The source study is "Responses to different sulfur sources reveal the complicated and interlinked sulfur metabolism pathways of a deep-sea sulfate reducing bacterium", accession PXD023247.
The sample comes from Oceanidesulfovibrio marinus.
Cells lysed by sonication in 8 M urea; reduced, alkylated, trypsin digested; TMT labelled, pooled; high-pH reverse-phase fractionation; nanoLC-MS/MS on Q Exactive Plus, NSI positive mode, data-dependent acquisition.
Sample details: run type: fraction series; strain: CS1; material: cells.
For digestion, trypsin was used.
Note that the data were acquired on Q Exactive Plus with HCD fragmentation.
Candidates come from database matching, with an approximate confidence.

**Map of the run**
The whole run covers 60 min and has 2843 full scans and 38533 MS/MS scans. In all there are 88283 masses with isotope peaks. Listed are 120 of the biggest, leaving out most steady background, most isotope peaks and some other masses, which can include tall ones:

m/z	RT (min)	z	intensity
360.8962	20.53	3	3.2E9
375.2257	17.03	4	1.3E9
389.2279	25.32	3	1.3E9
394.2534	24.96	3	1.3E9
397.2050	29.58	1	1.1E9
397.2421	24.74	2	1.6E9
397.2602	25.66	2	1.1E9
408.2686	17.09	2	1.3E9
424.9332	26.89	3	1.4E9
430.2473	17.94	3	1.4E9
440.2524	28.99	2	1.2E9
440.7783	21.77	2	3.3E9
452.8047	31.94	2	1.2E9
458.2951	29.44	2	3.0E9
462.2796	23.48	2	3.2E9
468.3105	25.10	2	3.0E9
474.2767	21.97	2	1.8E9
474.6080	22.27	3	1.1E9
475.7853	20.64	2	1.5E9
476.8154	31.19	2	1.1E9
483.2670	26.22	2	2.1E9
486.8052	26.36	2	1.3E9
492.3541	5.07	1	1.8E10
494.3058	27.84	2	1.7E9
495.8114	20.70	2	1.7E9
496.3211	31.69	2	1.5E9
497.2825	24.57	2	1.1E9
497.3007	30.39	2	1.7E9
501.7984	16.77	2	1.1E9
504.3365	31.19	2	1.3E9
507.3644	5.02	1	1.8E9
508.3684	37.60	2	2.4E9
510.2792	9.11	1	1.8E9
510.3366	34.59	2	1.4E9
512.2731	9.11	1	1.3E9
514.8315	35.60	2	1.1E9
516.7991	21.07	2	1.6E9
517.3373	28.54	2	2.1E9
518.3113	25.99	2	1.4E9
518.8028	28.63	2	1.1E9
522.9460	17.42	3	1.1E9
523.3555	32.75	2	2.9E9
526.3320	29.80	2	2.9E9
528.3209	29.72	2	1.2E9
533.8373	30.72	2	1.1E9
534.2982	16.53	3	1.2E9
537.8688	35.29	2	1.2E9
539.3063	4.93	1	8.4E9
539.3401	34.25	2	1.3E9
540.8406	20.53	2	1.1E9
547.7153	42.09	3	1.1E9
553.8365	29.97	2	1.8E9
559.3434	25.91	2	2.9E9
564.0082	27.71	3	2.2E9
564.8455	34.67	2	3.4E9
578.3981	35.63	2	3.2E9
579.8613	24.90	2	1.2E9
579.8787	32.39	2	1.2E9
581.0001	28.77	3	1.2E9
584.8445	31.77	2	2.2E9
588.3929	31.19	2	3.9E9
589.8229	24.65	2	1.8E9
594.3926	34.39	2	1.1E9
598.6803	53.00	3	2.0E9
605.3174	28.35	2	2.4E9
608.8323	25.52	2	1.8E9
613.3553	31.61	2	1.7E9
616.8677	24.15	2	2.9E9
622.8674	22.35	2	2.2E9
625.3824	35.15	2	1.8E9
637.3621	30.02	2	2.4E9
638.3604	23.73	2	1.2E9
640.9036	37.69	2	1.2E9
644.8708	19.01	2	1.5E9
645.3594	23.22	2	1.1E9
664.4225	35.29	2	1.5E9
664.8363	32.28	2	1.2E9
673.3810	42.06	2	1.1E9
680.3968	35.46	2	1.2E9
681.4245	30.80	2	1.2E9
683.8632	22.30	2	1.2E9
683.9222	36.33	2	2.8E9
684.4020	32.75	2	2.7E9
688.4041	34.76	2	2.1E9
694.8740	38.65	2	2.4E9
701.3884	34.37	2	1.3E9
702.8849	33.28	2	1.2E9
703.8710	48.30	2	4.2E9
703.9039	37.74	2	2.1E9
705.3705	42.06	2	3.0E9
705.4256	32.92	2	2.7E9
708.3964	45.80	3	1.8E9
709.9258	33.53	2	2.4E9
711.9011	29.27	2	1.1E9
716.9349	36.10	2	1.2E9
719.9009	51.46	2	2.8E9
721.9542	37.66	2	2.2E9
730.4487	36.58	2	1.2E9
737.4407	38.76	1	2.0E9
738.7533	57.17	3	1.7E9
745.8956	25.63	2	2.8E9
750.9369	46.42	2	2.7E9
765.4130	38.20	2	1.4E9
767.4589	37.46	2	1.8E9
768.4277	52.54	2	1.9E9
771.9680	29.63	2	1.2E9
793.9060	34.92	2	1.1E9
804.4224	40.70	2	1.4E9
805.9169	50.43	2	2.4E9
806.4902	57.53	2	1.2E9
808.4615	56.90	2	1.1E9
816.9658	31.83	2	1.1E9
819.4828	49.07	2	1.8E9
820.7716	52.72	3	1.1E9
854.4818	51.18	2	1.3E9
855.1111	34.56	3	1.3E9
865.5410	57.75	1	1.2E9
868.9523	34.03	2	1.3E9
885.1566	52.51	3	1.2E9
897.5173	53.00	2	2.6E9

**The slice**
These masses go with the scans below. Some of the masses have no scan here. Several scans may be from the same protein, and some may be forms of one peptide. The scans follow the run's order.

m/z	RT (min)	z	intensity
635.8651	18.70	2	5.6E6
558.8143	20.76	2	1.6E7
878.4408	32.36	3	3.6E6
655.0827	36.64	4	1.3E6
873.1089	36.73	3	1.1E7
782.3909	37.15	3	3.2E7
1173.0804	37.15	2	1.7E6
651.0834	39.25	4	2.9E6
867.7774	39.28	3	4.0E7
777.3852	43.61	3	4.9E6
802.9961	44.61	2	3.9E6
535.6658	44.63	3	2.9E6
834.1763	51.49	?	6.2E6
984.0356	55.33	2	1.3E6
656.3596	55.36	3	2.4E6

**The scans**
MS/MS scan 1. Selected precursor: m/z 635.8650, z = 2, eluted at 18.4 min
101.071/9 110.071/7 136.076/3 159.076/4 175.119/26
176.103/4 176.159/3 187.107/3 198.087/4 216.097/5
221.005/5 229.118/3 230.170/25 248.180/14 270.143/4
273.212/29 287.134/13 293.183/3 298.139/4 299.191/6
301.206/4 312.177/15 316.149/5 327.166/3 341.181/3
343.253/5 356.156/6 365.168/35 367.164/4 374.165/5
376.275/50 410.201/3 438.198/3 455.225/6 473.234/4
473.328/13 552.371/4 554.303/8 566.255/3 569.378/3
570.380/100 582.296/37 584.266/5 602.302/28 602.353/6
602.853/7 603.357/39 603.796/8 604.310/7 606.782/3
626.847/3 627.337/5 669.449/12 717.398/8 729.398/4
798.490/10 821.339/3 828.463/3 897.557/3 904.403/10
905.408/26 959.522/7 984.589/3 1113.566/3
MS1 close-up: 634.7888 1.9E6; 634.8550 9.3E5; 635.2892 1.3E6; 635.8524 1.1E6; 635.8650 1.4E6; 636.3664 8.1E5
Peak annotations: y1 +K(tmt) = 376.275, y2 +P = 473.328, y3 +P = 570.380, y4 +V = 669.449, y5 +E = 798.490, y6 +V = 897.557, y7 +S = 984.589, b2 +TG = 159.076, b3 +Q = 287.134, b4 +S = 374.165, b5 +V = 473.234, y3-H2O = 552.371, b4-H2O = 356.156, b5-H2O = 455.225, b6-H2O = 584.266, int. SVE-H2O = 298.139, int. SVE = 316.149, immonium Q = 101.071, intact tag = 230.170
Proposed peptide: TGQSVEVPPK(tmt)
Confidence: very high, 99%
From: Integration host factor subunit beta (DQK91_09890, A0A6P1ZHT3)

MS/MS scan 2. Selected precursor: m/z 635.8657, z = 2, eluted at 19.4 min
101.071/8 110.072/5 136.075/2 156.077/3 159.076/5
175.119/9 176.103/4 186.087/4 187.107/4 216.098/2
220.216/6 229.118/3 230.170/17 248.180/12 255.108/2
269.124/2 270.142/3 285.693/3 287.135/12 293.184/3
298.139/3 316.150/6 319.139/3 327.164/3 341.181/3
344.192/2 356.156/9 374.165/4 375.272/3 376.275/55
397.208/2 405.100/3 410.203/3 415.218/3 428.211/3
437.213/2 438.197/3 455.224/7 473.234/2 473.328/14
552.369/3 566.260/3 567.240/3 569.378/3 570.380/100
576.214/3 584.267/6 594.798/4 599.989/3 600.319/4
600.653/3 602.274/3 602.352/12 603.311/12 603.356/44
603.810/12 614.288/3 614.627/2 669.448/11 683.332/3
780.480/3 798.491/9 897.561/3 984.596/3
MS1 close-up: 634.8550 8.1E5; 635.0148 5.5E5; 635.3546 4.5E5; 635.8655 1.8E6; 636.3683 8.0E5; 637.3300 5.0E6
Same precursor as scan 1. Shared peaks include scan 1's b5, y1, y2, y3, y4, y5, y6 and y7.
Peak annotations: y1 +K(tmt) = 376.275, y2 +P = 473.328, y3 +P = 570.380, y4 +V = 669.448, y5 +E = 798.491, y6 +V = 897.561, y7 +S = 984.596, b2 +TG = 159.076, b3 +Q = 287.135, b4 +S = 374.165, b5 +V = 473.234, b6 +E = 602.274, y3-H2O = 552.369, y5-H2O = 780.480, b3-H2O = 269.124, b4-H2O = 356.156, b5-H2O = 455.224, b6-H2O = 584.267, b7-H2O = 683.332, int. GQ = 186.087, int. SV = 187.107, int. QS = 216.098, int. VE = 229.118, int. SVE-H2O = 298.139, int. SVE = 316.150, int. SVEV = 415.218, immonium Q = 101.071, intact tag = 230.170
Proposed peptide: TGQSVEVPPK(tmt)
Confidence: very high, 99%
From: Integration host factor subunit beta (DQK91_09890, A0A6P1ZHT3)

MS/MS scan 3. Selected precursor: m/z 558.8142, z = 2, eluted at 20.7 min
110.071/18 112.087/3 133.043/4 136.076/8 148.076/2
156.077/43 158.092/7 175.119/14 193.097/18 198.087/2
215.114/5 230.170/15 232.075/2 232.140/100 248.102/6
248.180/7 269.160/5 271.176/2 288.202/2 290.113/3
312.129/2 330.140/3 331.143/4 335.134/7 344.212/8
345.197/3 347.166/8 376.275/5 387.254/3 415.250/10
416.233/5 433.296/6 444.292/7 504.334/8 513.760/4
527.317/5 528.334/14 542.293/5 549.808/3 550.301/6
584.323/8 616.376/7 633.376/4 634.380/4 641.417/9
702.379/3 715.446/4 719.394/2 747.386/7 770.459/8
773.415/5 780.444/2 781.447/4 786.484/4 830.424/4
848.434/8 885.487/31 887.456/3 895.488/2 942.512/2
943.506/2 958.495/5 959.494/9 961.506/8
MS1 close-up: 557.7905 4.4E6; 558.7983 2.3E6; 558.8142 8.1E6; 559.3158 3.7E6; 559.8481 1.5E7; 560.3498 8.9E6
Peak annotations: y1 +R = 175.119, y2 +G = 232.140, y3 +D = 347.166, y6 +LLE = 702.379, y7 +A = 773.415, b1 +(tmt)-N = 344.212, b2 +A = 415.250, b3 +L = 528.334, b4 +L = 641.417, b5 +E = 770.459, b6 +D = 885.487, b7 +G = 942.512, y1-NH3 = 158.092, y2-NH3 = 215.114, y3-NH3 = 330.140, a2 = 387.254, parent-H2O^2 = 549.808, parent-NH3^2 = 550.301, immonium R-NH3 = 112.087, intact tag = 230.170
Proposed peptide: (tmt)-NALLEDGR
Confidence: very high, 99%
From: Integration host factor subunit beta (DQK91_09890, A0A6P1ZHT3)

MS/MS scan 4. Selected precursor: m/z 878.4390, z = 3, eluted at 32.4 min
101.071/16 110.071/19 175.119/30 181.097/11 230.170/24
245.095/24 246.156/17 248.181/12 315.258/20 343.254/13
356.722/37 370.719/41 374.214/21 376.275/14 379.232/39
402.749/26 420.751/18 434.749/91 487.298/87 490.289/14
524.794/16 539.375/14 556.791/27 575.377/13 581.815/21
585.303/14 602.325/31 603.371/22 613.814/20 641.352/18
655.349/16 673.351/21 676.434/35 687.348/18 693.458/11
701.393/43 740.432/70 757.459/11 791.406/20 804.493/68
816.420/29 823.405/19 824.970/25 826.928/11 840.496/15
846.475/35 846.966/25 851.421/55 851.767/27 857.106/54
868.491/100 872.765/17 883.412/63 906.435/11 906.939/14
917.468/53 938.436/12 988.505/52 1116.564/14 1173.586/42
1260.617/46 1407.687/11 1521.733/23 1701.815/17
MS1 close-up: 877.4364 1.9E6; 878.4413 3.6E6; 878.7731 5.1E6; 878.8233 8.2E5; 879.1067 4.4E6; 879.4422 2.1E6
Peak annotations: y1 +R = 175.119, y2 +A = 246.156, y3 +Q = 374.214, y4 +I = 487.298, y5 +D = 602.325, y6 +V = 701.393, y7 +D = 816.420, y8 +T = 917.468, y9 +A = 988.505, y10 +Q = 1116.564, y11 +G = 1173.586, y12 +S = 1260.617, y13 +F = 1407.687, y15 +GG = 1521.733, y17^2 +PM(ox) = 883.412, b1 +(tmt)-I = 343.254, b2 +M(ox) = 490.289, b3 +I = 603.371, b4 +H = 740.432, b4^2 = 370.719, b5 +Q = 868.491, b5^2 = 434.749, b7^2 +PM(ox) = 556.791, b8^2 +G = 585.303, b9^2 +G = 613.814, b10^2 +F = 687.348, b13^2 +SGQ = 823.405, y17-CH4SO = 1701.815, y18-H2O^2 = 938.436, b3-CH4SO = 539.375, b4-CH4SO = 676.434, b5-CH4SO = 804.493, a1 = 315.258, a3 = 575.377, a5 = 840.496, parent-CH4SO^3 = 857.106, parent-NH3^3 = 872.765, int. PM(ox) = 245.095, immonium Q = 101.071, immonium H = 110.071, intact tag = 230.170
Proposed peptide: (tmt)-IM(ox)IHQPM(ox)GGFSGQATDVDIQAR
Confidence: very high, 99%
From: ATP-dependent Clp protease proteolytic subunit (clpP, A0A6P1ZFE2)

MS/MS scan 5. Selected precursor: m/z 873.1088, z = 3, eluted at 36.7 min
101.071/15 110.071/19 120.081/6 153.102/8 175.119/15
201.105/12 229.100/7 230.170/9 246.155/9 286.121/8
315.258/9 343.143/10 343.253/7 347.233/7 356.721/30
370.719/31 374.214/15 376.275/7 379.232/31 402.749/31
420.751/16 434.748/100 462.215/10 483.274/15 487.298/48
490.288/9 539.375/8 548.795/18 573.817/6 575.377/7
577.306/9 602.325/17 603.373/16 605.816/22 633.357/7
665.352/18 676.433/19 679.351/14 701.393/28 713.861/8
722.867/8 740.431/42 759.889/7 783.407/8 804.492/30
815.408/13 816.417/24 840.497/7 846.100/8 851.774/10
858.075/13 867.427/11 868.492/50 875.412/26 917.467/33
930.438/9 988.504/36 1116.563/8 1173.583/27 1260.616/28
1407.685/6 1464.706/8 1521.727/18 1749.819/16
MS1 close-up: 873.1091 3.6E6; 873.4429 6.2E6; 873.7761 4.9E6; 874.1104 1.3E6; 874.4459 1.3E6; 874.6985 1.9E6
Compared with scan 4, the neutral mass is about 15.99 Da lighter. Shared peaks include that scan's y7, y8, y9, y10, y11, y12, y13 and y15. Shifted by that mass, divided by the ion's charge: that scan's b7^2 to 548.795, b8^2 to 577.306, b9^2 to 605.816, b10^2 to 679.351, b13^2 to 815.408.
Peak annotations: y1 +R = 175.119, y2 +A = 246.155, y3 +Q = 374.214, y4 +I = 487.298, y5 +D = 602.325, y6 +V = 701.393, y7 +D = 816.417, y8 +T = 917.467, y9 +A = 988.504, y10 +Q = 1116.563, y11 +G = 1173.583, y12 +S = 1260.616, y13 +F = 1407.685, y14 +G = 1464.706, y15 +G = 1521.727, y17 +PM = 1749.819, y17^2 = 875.412, b1 +(tmt)-I = 343.253, b2 +M(ox) = 490.288, b3 +I = 603.373, b4 +H = 740.431, b4^2 = 370.719, b5 +Q = 868.492, b5^2 = 434.748, b6^2 +P = 483.274, b7^2 +M = 548.795, b8^2 +G = 577.306, b9^2 +G = 605.816, b10^2 +F = 679.351, b11^2 +S = 722.867, b13^2 +GQ = 815.408, y18-H2O^2 = 930.438, b3-CH4SO = 539.375, b4-CH4SO = 676.433, b5-CH4SO = 804.492, b11-H2O^2 = 713.861, a1 = 315.258, a3 = 575.377, a5 = 840.497, parent-CH4SO^3 = 851.774, parent-NH3^3 = 867.427, int. PM-CO = 201.105, int. PM = 229.100, int. PMG = 286.121, int. PMGG = 343.143, immonium Q = 101.071, immonium H = 110.071, immonium F = 120.081, intact tag = 230.170
Proposed peptide: (tmt)-IM(ox)IHQPMGGFSGQATDVDIQAR
Confidence: very high, 99%
From: ATP-dependent Clp protease proteolytic subunit (clpP, A0A6P1ZFE2)

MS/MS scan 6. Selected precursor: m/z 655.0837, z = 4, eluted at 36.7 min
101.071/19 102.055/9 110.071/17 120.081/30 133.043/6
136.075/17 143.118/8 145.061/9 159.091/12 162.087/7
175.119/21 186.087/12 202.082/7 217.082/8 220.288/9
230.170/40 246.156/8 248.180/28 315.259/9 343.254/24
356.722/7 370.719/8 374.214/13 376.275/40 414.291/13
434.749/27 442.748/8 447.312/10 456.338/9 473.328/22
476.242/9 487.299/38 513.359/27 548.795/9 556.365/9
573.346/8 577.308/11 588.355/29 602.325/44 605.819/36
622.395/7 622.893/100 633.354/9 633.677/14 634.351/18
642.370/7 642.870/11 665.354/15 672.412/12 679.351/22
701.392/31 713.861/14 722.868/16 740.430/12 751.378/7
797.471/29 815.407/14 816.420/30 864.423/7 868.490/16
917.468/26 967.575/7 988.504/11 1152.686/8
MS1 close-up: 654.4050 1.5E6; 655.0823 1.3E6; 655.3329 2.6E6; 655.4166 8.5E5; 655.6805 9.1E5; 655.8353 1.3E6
The same neutral mass as scan 5, at another charge and at about the same time. Recurring here: scan 5's y2, y3, y4, y5, y6, y7, y8 and y9.
Peak annotations: y1 +R = 175.119, y2 +A = 246.156, y3 +Q = 374.214, y4 +I = 487.299, y5 +D = 602.325, y6 +V = 701.392, y7 +D = 816.420, y8 +T = 917.468, y9 +A = 988.504, b1 +(tmt)-I = 343.254, b4 +M(ox)IH = 740.430, b4^2 = 370.719, b5 +Q = 868.490, b5^2 = 434.749, b7^2 +PM = 548.795, b8^2 +G = 577.308, b9^2 +G = 605.819, b10^2 +F = 679.351, b11^2 +S = 722.868, b12^2 +G = 751.378, b13^2 +Q = 815.407, b11-H2O^2 = 713.861, a1 = 315.259, int. SG = 145.061, int. GQ = 186.087, int. TD = 217.082, immonium Q = 101.071, immonium H = 110.071, immonium F = 120.081, intact tag = 230.170
Proposed peptide: (tmt)-IM(ox)IHQPMGGFSGQATDVDIQAR
Confidence: very high, 99%
From: ATP-dependent Clp protease proteolytic subunit (clpP, A0A6P1ZFE2)

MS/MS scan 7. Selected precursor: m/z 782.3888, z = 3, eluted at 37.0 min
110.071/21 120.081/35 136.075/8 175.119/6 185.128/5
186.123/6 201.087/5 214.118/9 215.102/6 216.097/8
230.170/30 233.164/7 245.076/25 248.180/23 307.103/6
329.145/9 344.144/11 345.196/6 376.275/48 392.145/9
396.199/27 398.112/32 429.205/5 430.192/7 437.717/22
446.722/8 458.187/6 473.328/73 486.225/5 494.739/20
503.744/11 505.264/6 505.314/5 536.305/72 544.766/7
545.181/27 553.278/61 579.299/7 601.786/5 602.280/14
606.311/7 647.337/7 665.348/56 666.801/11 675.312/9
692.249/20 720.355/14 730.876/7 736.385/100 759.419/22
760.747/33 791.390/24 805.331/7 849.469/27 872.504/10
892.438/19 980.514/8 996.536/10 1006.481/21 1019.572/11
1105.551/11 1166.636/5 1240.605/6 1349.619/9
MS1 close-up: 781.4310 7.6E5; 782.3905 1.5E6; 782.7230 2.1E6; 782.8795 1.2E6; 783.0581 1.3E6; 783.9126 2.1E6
Peak annotations: y1 +K(tmt) = 376.275, y2 +C(cam) = 536.305, y3 +E = 665.348, y4 +A = 736.385, y5 +I = 849.469, y6 +F = 996.536, y8 +DE = 1240.605, b2 +(tmt)-M(ox)Q = 505.264, b3 +T = 606.311, b4 +N = 720.355, b5 +A = 791.390, b6 +T = 892.438, b7 +N = 1006.481, b8 +V = 1105.551, b10 +DE = 1349.619, y3-H2O = 647.337, int. IA = 185.128, int. NV-CO = 186.123, int. AE = 201.087, int. NV = 214.118, int. VD = 215.102, int. TN = 216.097, int. DE = 245.076, int. NVD = 329.145, int. VDE = 344.144, int. DEF = 392.145, int. TNVD = 430.192, int. NVDE = 458.187, immonium F = 120.081, intact tag = 230.170
Proposed peptide: (tmt)-M(ox)QTNATNVDEFIAEC(cam)K(tmt)
Confidence: very high, 99%
From: Tetratricopeptide repeat protein (DQK91_19610, A0A6P1ZFD9)

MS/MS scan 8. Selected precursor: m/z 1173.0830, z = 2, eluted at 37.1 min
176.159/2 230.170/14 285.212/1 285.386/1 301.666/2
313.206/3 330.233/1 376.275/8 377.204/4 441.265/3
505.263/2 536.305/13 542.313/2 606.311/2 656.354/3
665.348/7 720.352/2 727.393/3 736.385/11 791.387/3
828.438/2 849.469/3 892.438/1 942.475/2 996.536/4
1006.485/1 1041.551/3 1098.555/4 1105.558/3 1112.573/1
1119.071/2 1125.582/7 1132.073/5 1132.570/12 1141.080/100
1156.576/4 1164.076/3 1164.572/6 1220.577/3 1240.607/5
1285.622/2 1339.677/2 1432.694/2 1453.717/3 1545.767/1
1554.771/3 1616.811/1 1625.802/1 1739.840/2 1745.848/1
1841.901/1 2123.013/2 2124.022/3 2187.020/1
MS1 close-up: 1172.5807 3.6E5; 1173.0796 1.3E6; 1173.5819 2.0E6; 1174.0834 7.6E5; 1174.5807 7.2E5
Same neutral mass as scan 7, at another charge and at about the same time. Recurring here: scan 7's b8, y1, y2, y3, y4, y5, y6 and y8.
Peak annotations: y1 +K(tmt) = 376.275, y2 +C(cam) = 536.305, y3 +E = 665.348, y4 +A = 736.385, y5 +I = 849.469, y6 +F = 996.536, y7 +E = 1125.582, y8 +D = 1240.607, y9 +V = 1339.677, y10 +N = 1453.717, y11 +T = 1554.771, y12 +A = 1625.802, y13 +N = 1739.840, b1 +(tmt)-M(ox) = 377.204, b2 +Q = 505.263, b3 +T = 606.311, b4 +N = 720.352, b5 +A = 791.387, b6 +T = 892.438, b7 +N = 1006.485, b8 +V = 1105.558, b9 +D = 1220.577, b2-CH4SO = 441.265, b3-CH4SO = 542.313, b4-CH4SO = 656.354, b5-CH4SO = 727.393, b6-CH4SO = 828.438, b8-CH4SO = 1041.551, b9-CH4SO = 1156.576, b10-CH4SO = 1285.622, b11-CH4SO = 1432.694, b12-CH4SO = 1545.767, b13-CH4SO = 1616.811, b14-CH4SO = 1745.848, parent-CH4SO^2 = 1141.080, parent-H2O^2 = 1164.076, parent-NH3^2 = 1164.572, intact tag = 230.170
Proposed peptide: (tmt)-M(ox)QTNATNVDEFIAEC(cam)K(tmt)
Confidence: very high, 99%
From: Tetratricopeptide repeat protein (DQK91_19610, A0A6P1ZFD9)

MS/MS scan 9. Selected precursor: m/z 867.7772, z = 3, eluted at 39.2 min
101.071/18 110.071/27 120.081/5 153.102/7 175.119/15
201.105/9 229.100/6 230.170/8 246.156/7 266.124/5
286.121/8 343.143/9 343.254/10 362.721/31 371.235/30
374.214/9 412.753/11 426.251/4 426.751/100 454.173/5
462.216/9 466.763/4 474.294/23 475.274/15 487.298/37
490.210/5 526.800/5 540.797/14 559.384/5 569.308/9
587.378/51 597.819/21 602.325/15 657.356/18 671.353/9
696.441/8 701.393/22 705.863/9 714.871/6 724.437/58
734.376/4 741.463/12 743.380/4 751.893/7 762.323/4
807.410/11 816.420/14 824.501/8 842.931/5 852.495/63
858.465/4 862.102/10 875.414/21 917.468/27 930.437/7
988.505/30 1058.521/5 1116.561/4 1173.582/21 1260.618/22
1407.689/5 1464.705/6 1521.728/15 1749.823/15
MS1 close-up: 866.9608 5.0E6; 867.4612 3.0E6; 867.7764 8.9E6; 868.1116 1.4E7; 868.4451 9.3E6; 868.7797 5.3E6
Relative to scan 5, this peptide measures about 15.99 Da lighter. Recurring here: that scan's y10, y11, y12, y13, y14, y15, y17 and y17^2. Shifted by that mass, divided by the ion's charge: that scan's b2 to 474.294, b3 to 587.378, b4 to 724.437, b4^2 to 362.721, b5 to 852.495.
Peak annotations: y1 +R = 175.119, y2 +A = 246.156, y3 +Q = 374.214, y4 +I = 487.298, y5 +D = 602.325, y6 +V = 701.393, y7 +D = 816.420, y8 +T = 917.468, y9 +A = 988.505, y10 +Q = 1116.561, y11 +G = 1173.582, y12 +S = 1260.618, y13 +F = 1407.689, y14 +G = 1464.705, y15 +G = 1521.728, y17 +PM = 1749.823, y17^2 = 875.414, b1 +(tmt)-I = 343.254, b2 +M = 474.294, b3 +I = 587.378, b4 +H = 724.437, b4^2 = 362.721, b5 +Q = 852.495, b5^2 = 426.751, b6^2 +P = 475.274, b7^2 +M = 540.797, b8^2 +G = 569.308, b9^2 +G = 597.819, b10^2 +F = 671.353, b11^2 +S = 714.871, b12^2 +G = 743.380, b13^2 +Q = 807.410, b14^2 +A = 842.931, y18-H2O^2 = 930.437, b6-NH3^2 = 466.763, b11-H2O^2 = 705.863, b12-H2O^2 = 734.376, a3 = 559.384, a4 = 696.441, a5 = 824.501, parent-NH3^3 = 862.102, int. PM-CO = 201.105, int. PM = 229.100, int. HQ = 266.124, int. PMG = 286.121, int. PMGG = 343.143, int. PMGGF = 490.210, immonium Q = 101.071, immonium H = 110.071, immonium F = 120.081, intact tag = 230.170
Proposed peptide: (tmt)-IMIHQPMGGFSGQATDVDIQAR
Confidence: very high, 99%
From: ATP-dependent Clp protease proteolytic subunit (clpP, A0A6P1ZFE2)

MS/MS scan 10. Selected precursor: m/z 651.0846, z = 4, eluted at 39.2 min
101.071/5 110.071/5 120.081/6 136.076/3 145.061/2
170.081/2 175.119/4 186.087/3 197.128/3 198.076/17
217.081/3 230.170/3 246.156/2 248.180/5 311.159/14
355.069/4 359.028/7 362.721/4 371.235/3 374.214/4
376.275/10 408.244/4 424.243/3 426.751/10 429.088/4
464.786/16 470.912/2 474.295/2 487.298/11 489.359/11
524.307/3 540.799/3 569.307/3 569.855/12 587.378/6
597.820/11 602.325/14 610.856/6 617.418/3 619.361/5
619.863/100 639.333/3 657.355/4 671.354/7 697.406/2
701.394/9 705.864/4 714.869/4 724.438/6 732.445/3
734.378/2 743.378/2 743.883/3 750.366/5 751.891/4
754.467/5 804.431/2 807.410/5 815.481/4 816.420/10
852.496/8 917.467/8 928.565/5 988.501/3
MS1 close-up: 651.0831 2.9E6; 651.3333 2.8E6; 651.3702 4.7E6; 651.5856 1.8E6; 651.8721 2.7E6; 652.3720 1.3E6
Same neutral mass as scan 9, at another charge and at about the same time. Shared peaks include scan 9's y2, y3, y4, y5, y6, y7, y8 and y9.
Peak annotations: y1 +R = 175.119, y2 +A = 246.156, y3 +Q = 374.214, y4 +I = 487.298, y5 +D = 602.325, y6 +V = 701.394, y7 +D = 816.420, y8 +T = 917.467, y9 +A = 988.501, b2 +(tmt)-IM = 474.295, b3 +I = 587.378, b4 +H = 724.438, b4^2 = 362.721, b5 +Q = 852.496, b5^2 = 426.751, b7^2 +PM = 540.799, b8^2 +G = 569.307, b9^2 +G = 597.820, b10^2 +F = 671.354, b11^2 +S = 714.869, b12^2 +G = 743.378, b13^2 +Q = 807.410, b11-H2O^2 = 705.864, b12-H2O^2 = 734.378, immonium Q = 101.071, immonium H = 110.071, immonium F = 120.081, intact tag = 230.170, b12^2 M+1 = 743.883
Proposed peptide: (tmt)-IMIHQPMGGFSGQATDVDIQAR
Confidence: very high, 99%
From: ATP-dependent Clp protease proteolytic subunit (clpP, A0A6P1ZFE2)

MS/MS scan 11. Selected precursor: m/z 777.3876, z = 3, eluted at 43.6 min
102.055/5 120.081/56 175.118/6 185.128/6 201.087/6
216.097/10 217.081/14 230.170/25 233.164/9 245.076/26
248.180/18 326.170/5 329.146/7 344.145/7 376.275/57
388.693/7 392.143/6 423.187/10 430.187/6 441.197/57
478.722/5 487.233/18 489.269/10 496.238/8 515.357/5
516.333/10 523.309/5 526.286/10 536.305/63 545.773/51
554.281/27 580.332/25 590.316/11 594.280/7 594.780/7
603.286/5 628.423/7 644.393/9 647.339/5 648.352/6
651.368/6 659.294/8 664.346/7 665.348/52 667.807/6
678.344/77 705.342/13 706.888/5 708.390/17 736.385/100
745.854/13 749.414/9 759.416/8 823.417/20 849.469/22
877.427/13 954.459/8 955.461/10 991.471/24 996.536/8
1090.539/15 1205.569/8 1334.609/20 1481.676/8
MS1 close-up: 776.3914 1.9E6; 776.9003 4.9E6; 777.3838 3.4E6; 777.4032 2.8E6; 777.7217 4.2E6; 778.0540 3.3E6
Relative to scan 7, this peptide measures about 15.00 Da lighter. The peaks in common include scan 7's y1, y2, y3, y4, y5 and y6. Shifted by that mass: that scan's b4 to 705.342, b6 to 877.427, b7 to 991.471, b8 to 1090.539, b10 to 1334.609.
Peak annotations: y1 +K(tmt) = 376.275, y2 +C(cam) = 536.305, y3 +E = 665.348, y4 +A = 736.385, y5 +I = 849.469, y6 +F = 996.536, b2 +(tmt)-MQ = 489.269, b3 +T = 590.316, b4 +N(deam) = 705.342, b6 +AT = 877.427, b7 +N = 991.471, b8 +V = 1090.539, b9 +D = 1205.569, b10 +E = 1334.609, b11 +F = 1481.676, y3-H2O = 647.339, int. IA = 185.128, int. AE = 201.087, int. TN = 216.097, int. TN(deam) = 217.081, int. DE = 245.076, int. NVD = 329.146, int. VDE = 344.145, int. DEF = 392.143, immonium E = 102.055, immonium F = 120.081, intact tag = 230.170
Proposed peptide: (tmt)-MQTN(deam)ATNVDEFIAEC(cam)K(tmt)
Confidence: very high, 99%
From: Tetratricopeptide repeat protein (DQK91_19610, A0A6P1ZFD9)

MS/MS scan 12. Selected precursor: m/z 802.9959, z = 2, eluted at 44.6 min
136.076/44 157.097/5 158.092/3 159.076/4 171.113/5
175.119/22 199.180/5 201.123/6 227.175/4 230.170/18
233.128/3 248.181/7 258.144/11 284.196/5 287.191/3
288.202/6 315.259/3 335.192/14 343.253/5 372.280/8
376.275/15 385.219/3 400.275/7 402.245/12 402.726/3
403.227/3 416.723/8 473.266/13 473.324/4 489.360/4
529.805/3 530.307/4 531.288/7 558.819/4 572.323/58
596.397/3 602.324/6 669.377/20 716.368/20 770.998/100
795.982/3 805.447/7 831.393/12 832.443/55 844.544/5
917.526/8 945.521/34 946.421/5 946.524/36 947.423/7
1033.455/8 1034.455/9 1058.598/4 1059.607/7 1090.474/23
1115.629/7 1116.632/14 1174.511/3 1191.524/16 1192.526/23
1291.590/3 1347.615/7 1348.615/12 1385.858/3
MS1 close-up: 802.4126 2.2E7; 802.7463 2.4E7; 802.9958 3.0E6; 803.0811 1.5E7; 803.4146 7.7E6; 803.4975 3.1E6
Peak annotations: y1 +K(tmt) = 376.275, y2 +L = 489.360, y7 = 844.544, b1 +(tmt)-G = 287.191, b2 +I = 400.275, b10 = 1116.632, b4-CH4SO = 596.397, a2 = 372.280, parent-CH4SO^2 = 770.998, intact tag = 230.170
Proposed peptide: (tmt)-GIM(ox)LTGGGALLK(tmt)
Confidence: high, 90%
From: Cell shape-determining protein MreB (mreB, A0A6P1ZK34)
Looks chimeric with: (tmt)-LGGDPYLIGVTGSDDNAENLR, 3+, precursor 802.41. Ions: y1 = 175.119, y2 = 288.202, y3 = 402.245, y4 = 531.288, b4 = 572.323, y5 = 602.324, b5 = 669.377, y6 = 716.368, y7 = 831.393, b6 = 832.443, b7 = 945.521, y8 = 946.421, y9 = 1033.455, y10 = 1090.474, b9 = 1115.629, y11 = 1191.524, y13 = 1347.615

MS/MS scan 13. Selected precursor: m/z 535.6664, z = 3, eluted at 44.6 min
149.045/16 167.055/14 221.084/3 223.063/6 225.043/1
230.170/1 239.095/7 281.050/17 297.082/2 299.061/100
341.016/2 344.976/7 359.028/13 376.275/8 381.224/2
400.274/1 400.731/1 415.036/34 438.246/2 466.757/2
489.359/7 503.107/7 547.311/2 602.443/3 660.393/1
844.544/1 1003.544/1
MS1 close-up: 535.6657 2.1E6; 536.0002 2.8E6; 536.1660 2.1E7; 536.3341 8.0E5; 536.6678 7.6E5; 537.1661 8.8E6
Same neutral mass as scan 12, at another charge and at about the same time. Recurring here: that scan's b2, y1, y2 and y7.
Peak annotations: y1 +K(tmt) = 376.275, y2 +L = 489.359, y3 +L = 602.443, y7 = 844.544, b2 +(tmt)-GI = 400.274, b3 +M(ox) = 547.311, b4 +L = 660.393, b9 = 1003.544, intact tag = 230.170
Proposed peptide: (tmt)-GIM(ox)LTGGGALLK(tmt)
Confidence: high, 90%
From: Cell shape-determining protein MreB (mreB, A0A6P1ZK34)

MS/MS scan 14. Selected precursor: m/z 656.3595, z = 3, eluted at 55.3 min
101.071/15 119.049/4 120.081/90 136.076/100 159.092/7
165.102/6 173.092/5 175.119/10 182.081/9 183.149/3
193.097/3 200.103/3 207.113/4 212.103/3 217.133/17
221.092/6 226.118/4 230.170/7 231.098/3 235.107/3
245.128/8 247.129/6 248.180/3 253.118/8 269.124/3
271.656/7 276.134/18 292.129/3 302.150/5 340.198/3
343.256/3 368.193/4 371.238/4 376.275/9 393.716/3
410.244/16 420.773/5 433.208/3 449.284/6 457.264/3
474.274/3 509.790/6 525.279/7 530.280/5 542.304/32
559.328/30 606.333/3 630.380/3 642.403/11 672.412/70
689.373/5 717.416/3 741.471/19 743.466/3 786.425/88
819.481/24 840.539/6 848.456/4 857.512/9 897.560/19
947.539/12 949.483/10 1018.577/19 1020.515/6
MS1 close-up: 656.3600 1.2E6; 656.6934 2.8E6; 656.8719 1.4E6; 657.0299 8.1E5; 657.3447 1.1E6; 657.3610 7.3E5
Peak annotations: y1 +R = 175.119, y5 = 542.304, y5^2 = 271.656, y6 +F = 689.373, y7 +P = 786.425, y7^2 = 393.716, y8 +Y = 949.483, b3 +(tmt)-TLD = 559.328, b4 +I = 672.412, b5 +F = 819.481, b6 +Q = 947.539, b7 +A = 1018.577, y5-NH3 = 525.279, int. QA = 200.103, int. AY-CO = 207.113, int. PF-CO = 217.133, int. AY = 235.107, int. PF = 245.128, int. PGN = 269.124, int. FQ = 276.134, int. FPG = 302.150, int. PGNV = 368.193, immonium Q = 101.071, immonium F = 120.081, immonium Y = 136.076, intact tag = 230.170
Proposed peptide: (tmt)-TLDIFQAYPFPGNVR
Confidence: very high, 99%
From: HTH-type transcriptional regulatory protein TyrR (E8L03_12690, A0ABX6NKX0)

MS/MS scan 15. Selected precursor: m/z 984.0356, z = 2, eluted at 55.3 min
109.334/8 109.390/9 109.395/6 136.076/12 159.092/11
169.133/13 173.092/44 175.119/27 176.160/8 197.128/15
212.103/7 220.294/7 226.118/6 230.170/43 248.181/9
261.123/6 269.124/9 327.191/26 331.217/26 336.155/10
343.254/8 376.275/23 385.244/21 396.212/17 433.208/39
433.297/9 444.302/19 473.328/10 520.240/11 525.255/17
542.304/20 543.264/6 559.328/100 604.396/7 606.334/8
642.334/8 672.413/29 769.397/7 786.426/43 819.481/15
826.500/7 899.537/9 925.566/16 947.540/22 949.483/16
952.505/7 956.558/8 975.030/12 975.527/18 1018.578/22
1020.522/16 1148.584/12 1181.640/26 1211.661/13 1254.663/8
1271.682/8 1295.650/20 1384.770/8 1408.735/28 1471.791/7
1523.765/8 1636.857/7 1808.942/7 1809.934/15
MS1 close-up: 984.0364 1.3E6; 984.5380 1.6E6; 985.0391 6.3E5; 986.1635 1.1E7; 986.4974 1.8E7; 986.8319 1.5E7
Same neutral mass as scan 14, at another charge and at about the same time. The peaks in common include that scan's b4, b5, b6, b7, y1, y5, y7 and y8.
Peak annotations: y1 +R = 175.119, y5 = 542.304, y7 +PF = 786.426, y8 +Y = 949.483, y9 +A = 1020.522, y10 +Q = 1148.584, y11 +F = 1295.650, y12 +I = 1408.735, y13 +D = 1523.765, y14 +L = 1636.857, b1 +(tmt)-T = 331.217, b2 +L = 444.302, b3 +D = 559.328, b4 +I = 672.413, b5 +F = 819.481, b6 +Q = 947.540, b7 +A = 1018.578, b8 +Y = 1181.640, y7-NH3 = 769.397, parent-H2O^2 = 975.030, parent-NH3^2 = 975.527, int. YP = 261.123, int. PGN = 269.124, immonium Y = 136.076, intact tag = 230.170
Proposed peptide: (tmt)-TLDIFQAYPFPGNVR
Confidence: very high, 99%
From: HTH-type transcriptional regulatory protein TyrR (E8L03_12690, A0ABX6NKX0)

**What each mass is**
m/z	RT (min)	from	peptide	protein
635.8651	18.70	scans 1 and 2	TGQSVEVPPK(tmt)	Integration host factor subunit beta (A0A6P1ZHT3)
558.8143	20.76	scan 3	(tmt)-NALLEDGR	Integration host factor subunit beta (A0A6P1ZHT3)
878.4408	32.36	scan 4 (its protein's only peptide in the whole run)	(tmt)-IM(ox)IHQPM(ox)GGFSGQATDVDIQAR	clpP (rests on one peptide)
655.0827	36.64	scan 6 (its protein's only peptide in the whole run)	(tmt)-IM(ox)IHQPMGGFSGQATDVDIQAR	clpP (rests on one peptide)
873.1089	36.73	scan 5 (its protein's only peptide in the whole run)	(tmt)-IM(ox)IHQPMGGFSGQATDVDIQAR	clpP (rests on one peptide)
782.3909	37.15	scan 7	(tmt)-M(ox)QTNATNVDEFIAEC(cam)K(tmt)	Tetratricopeptide repeat protein (A0A6P1ZFD9)
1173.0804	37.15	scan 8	(tmt)-M(ox)QTNATNVDEFIAEC(cam)K(tmt)	Tetratricopeptide repeat protein (A0A6P1ZFD9)
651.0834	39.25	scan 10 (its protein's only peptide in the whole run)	(tmt)-IMIHQPMGGFSGQATDVDIQAR	clpP (rests on one peptide)
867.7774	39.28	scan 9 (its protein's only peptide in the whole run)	(tmt)-IMIHQPMGGFSGQATDVDIQAR	clpP (rests on one peptide)
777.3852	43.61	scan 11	(tmt)-MQTN(deam)ATNVDEFIAEC(cam)K(tmt)	Tetratricopeptide repeat protein (A0A6P1ZFD9)
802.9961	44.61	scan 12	(tmt)-GIM(ox)LTGGGALLK(tmt)	mreB
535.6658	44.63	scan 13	(tmt)-GIM(ox)LTGGGALLK(tmt)	mreB
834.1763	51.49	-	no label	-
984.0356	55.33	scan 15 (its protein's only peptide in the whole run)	(tmt)-TLDIFQAYPFPGNVR	HTH-type transcriptional regulatory protein TyrR (A0ABX6NKX0) (rests on one peptide)
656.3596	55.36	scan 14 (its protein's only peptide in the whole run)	(tmt)-TLDIFQAYPFPGNVR	HTH-type transcriptional regulatory protein TyrR (A0ABX6NKX0) (rests on one peptide)

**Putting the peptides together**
- Scans 1, 2 and 3: 2 peptides of Integration host factor subunit beta (DQK91_09890, A0A6P1ZHT3). These scans cover residues 34-41 and 65-74 of its 92 residues.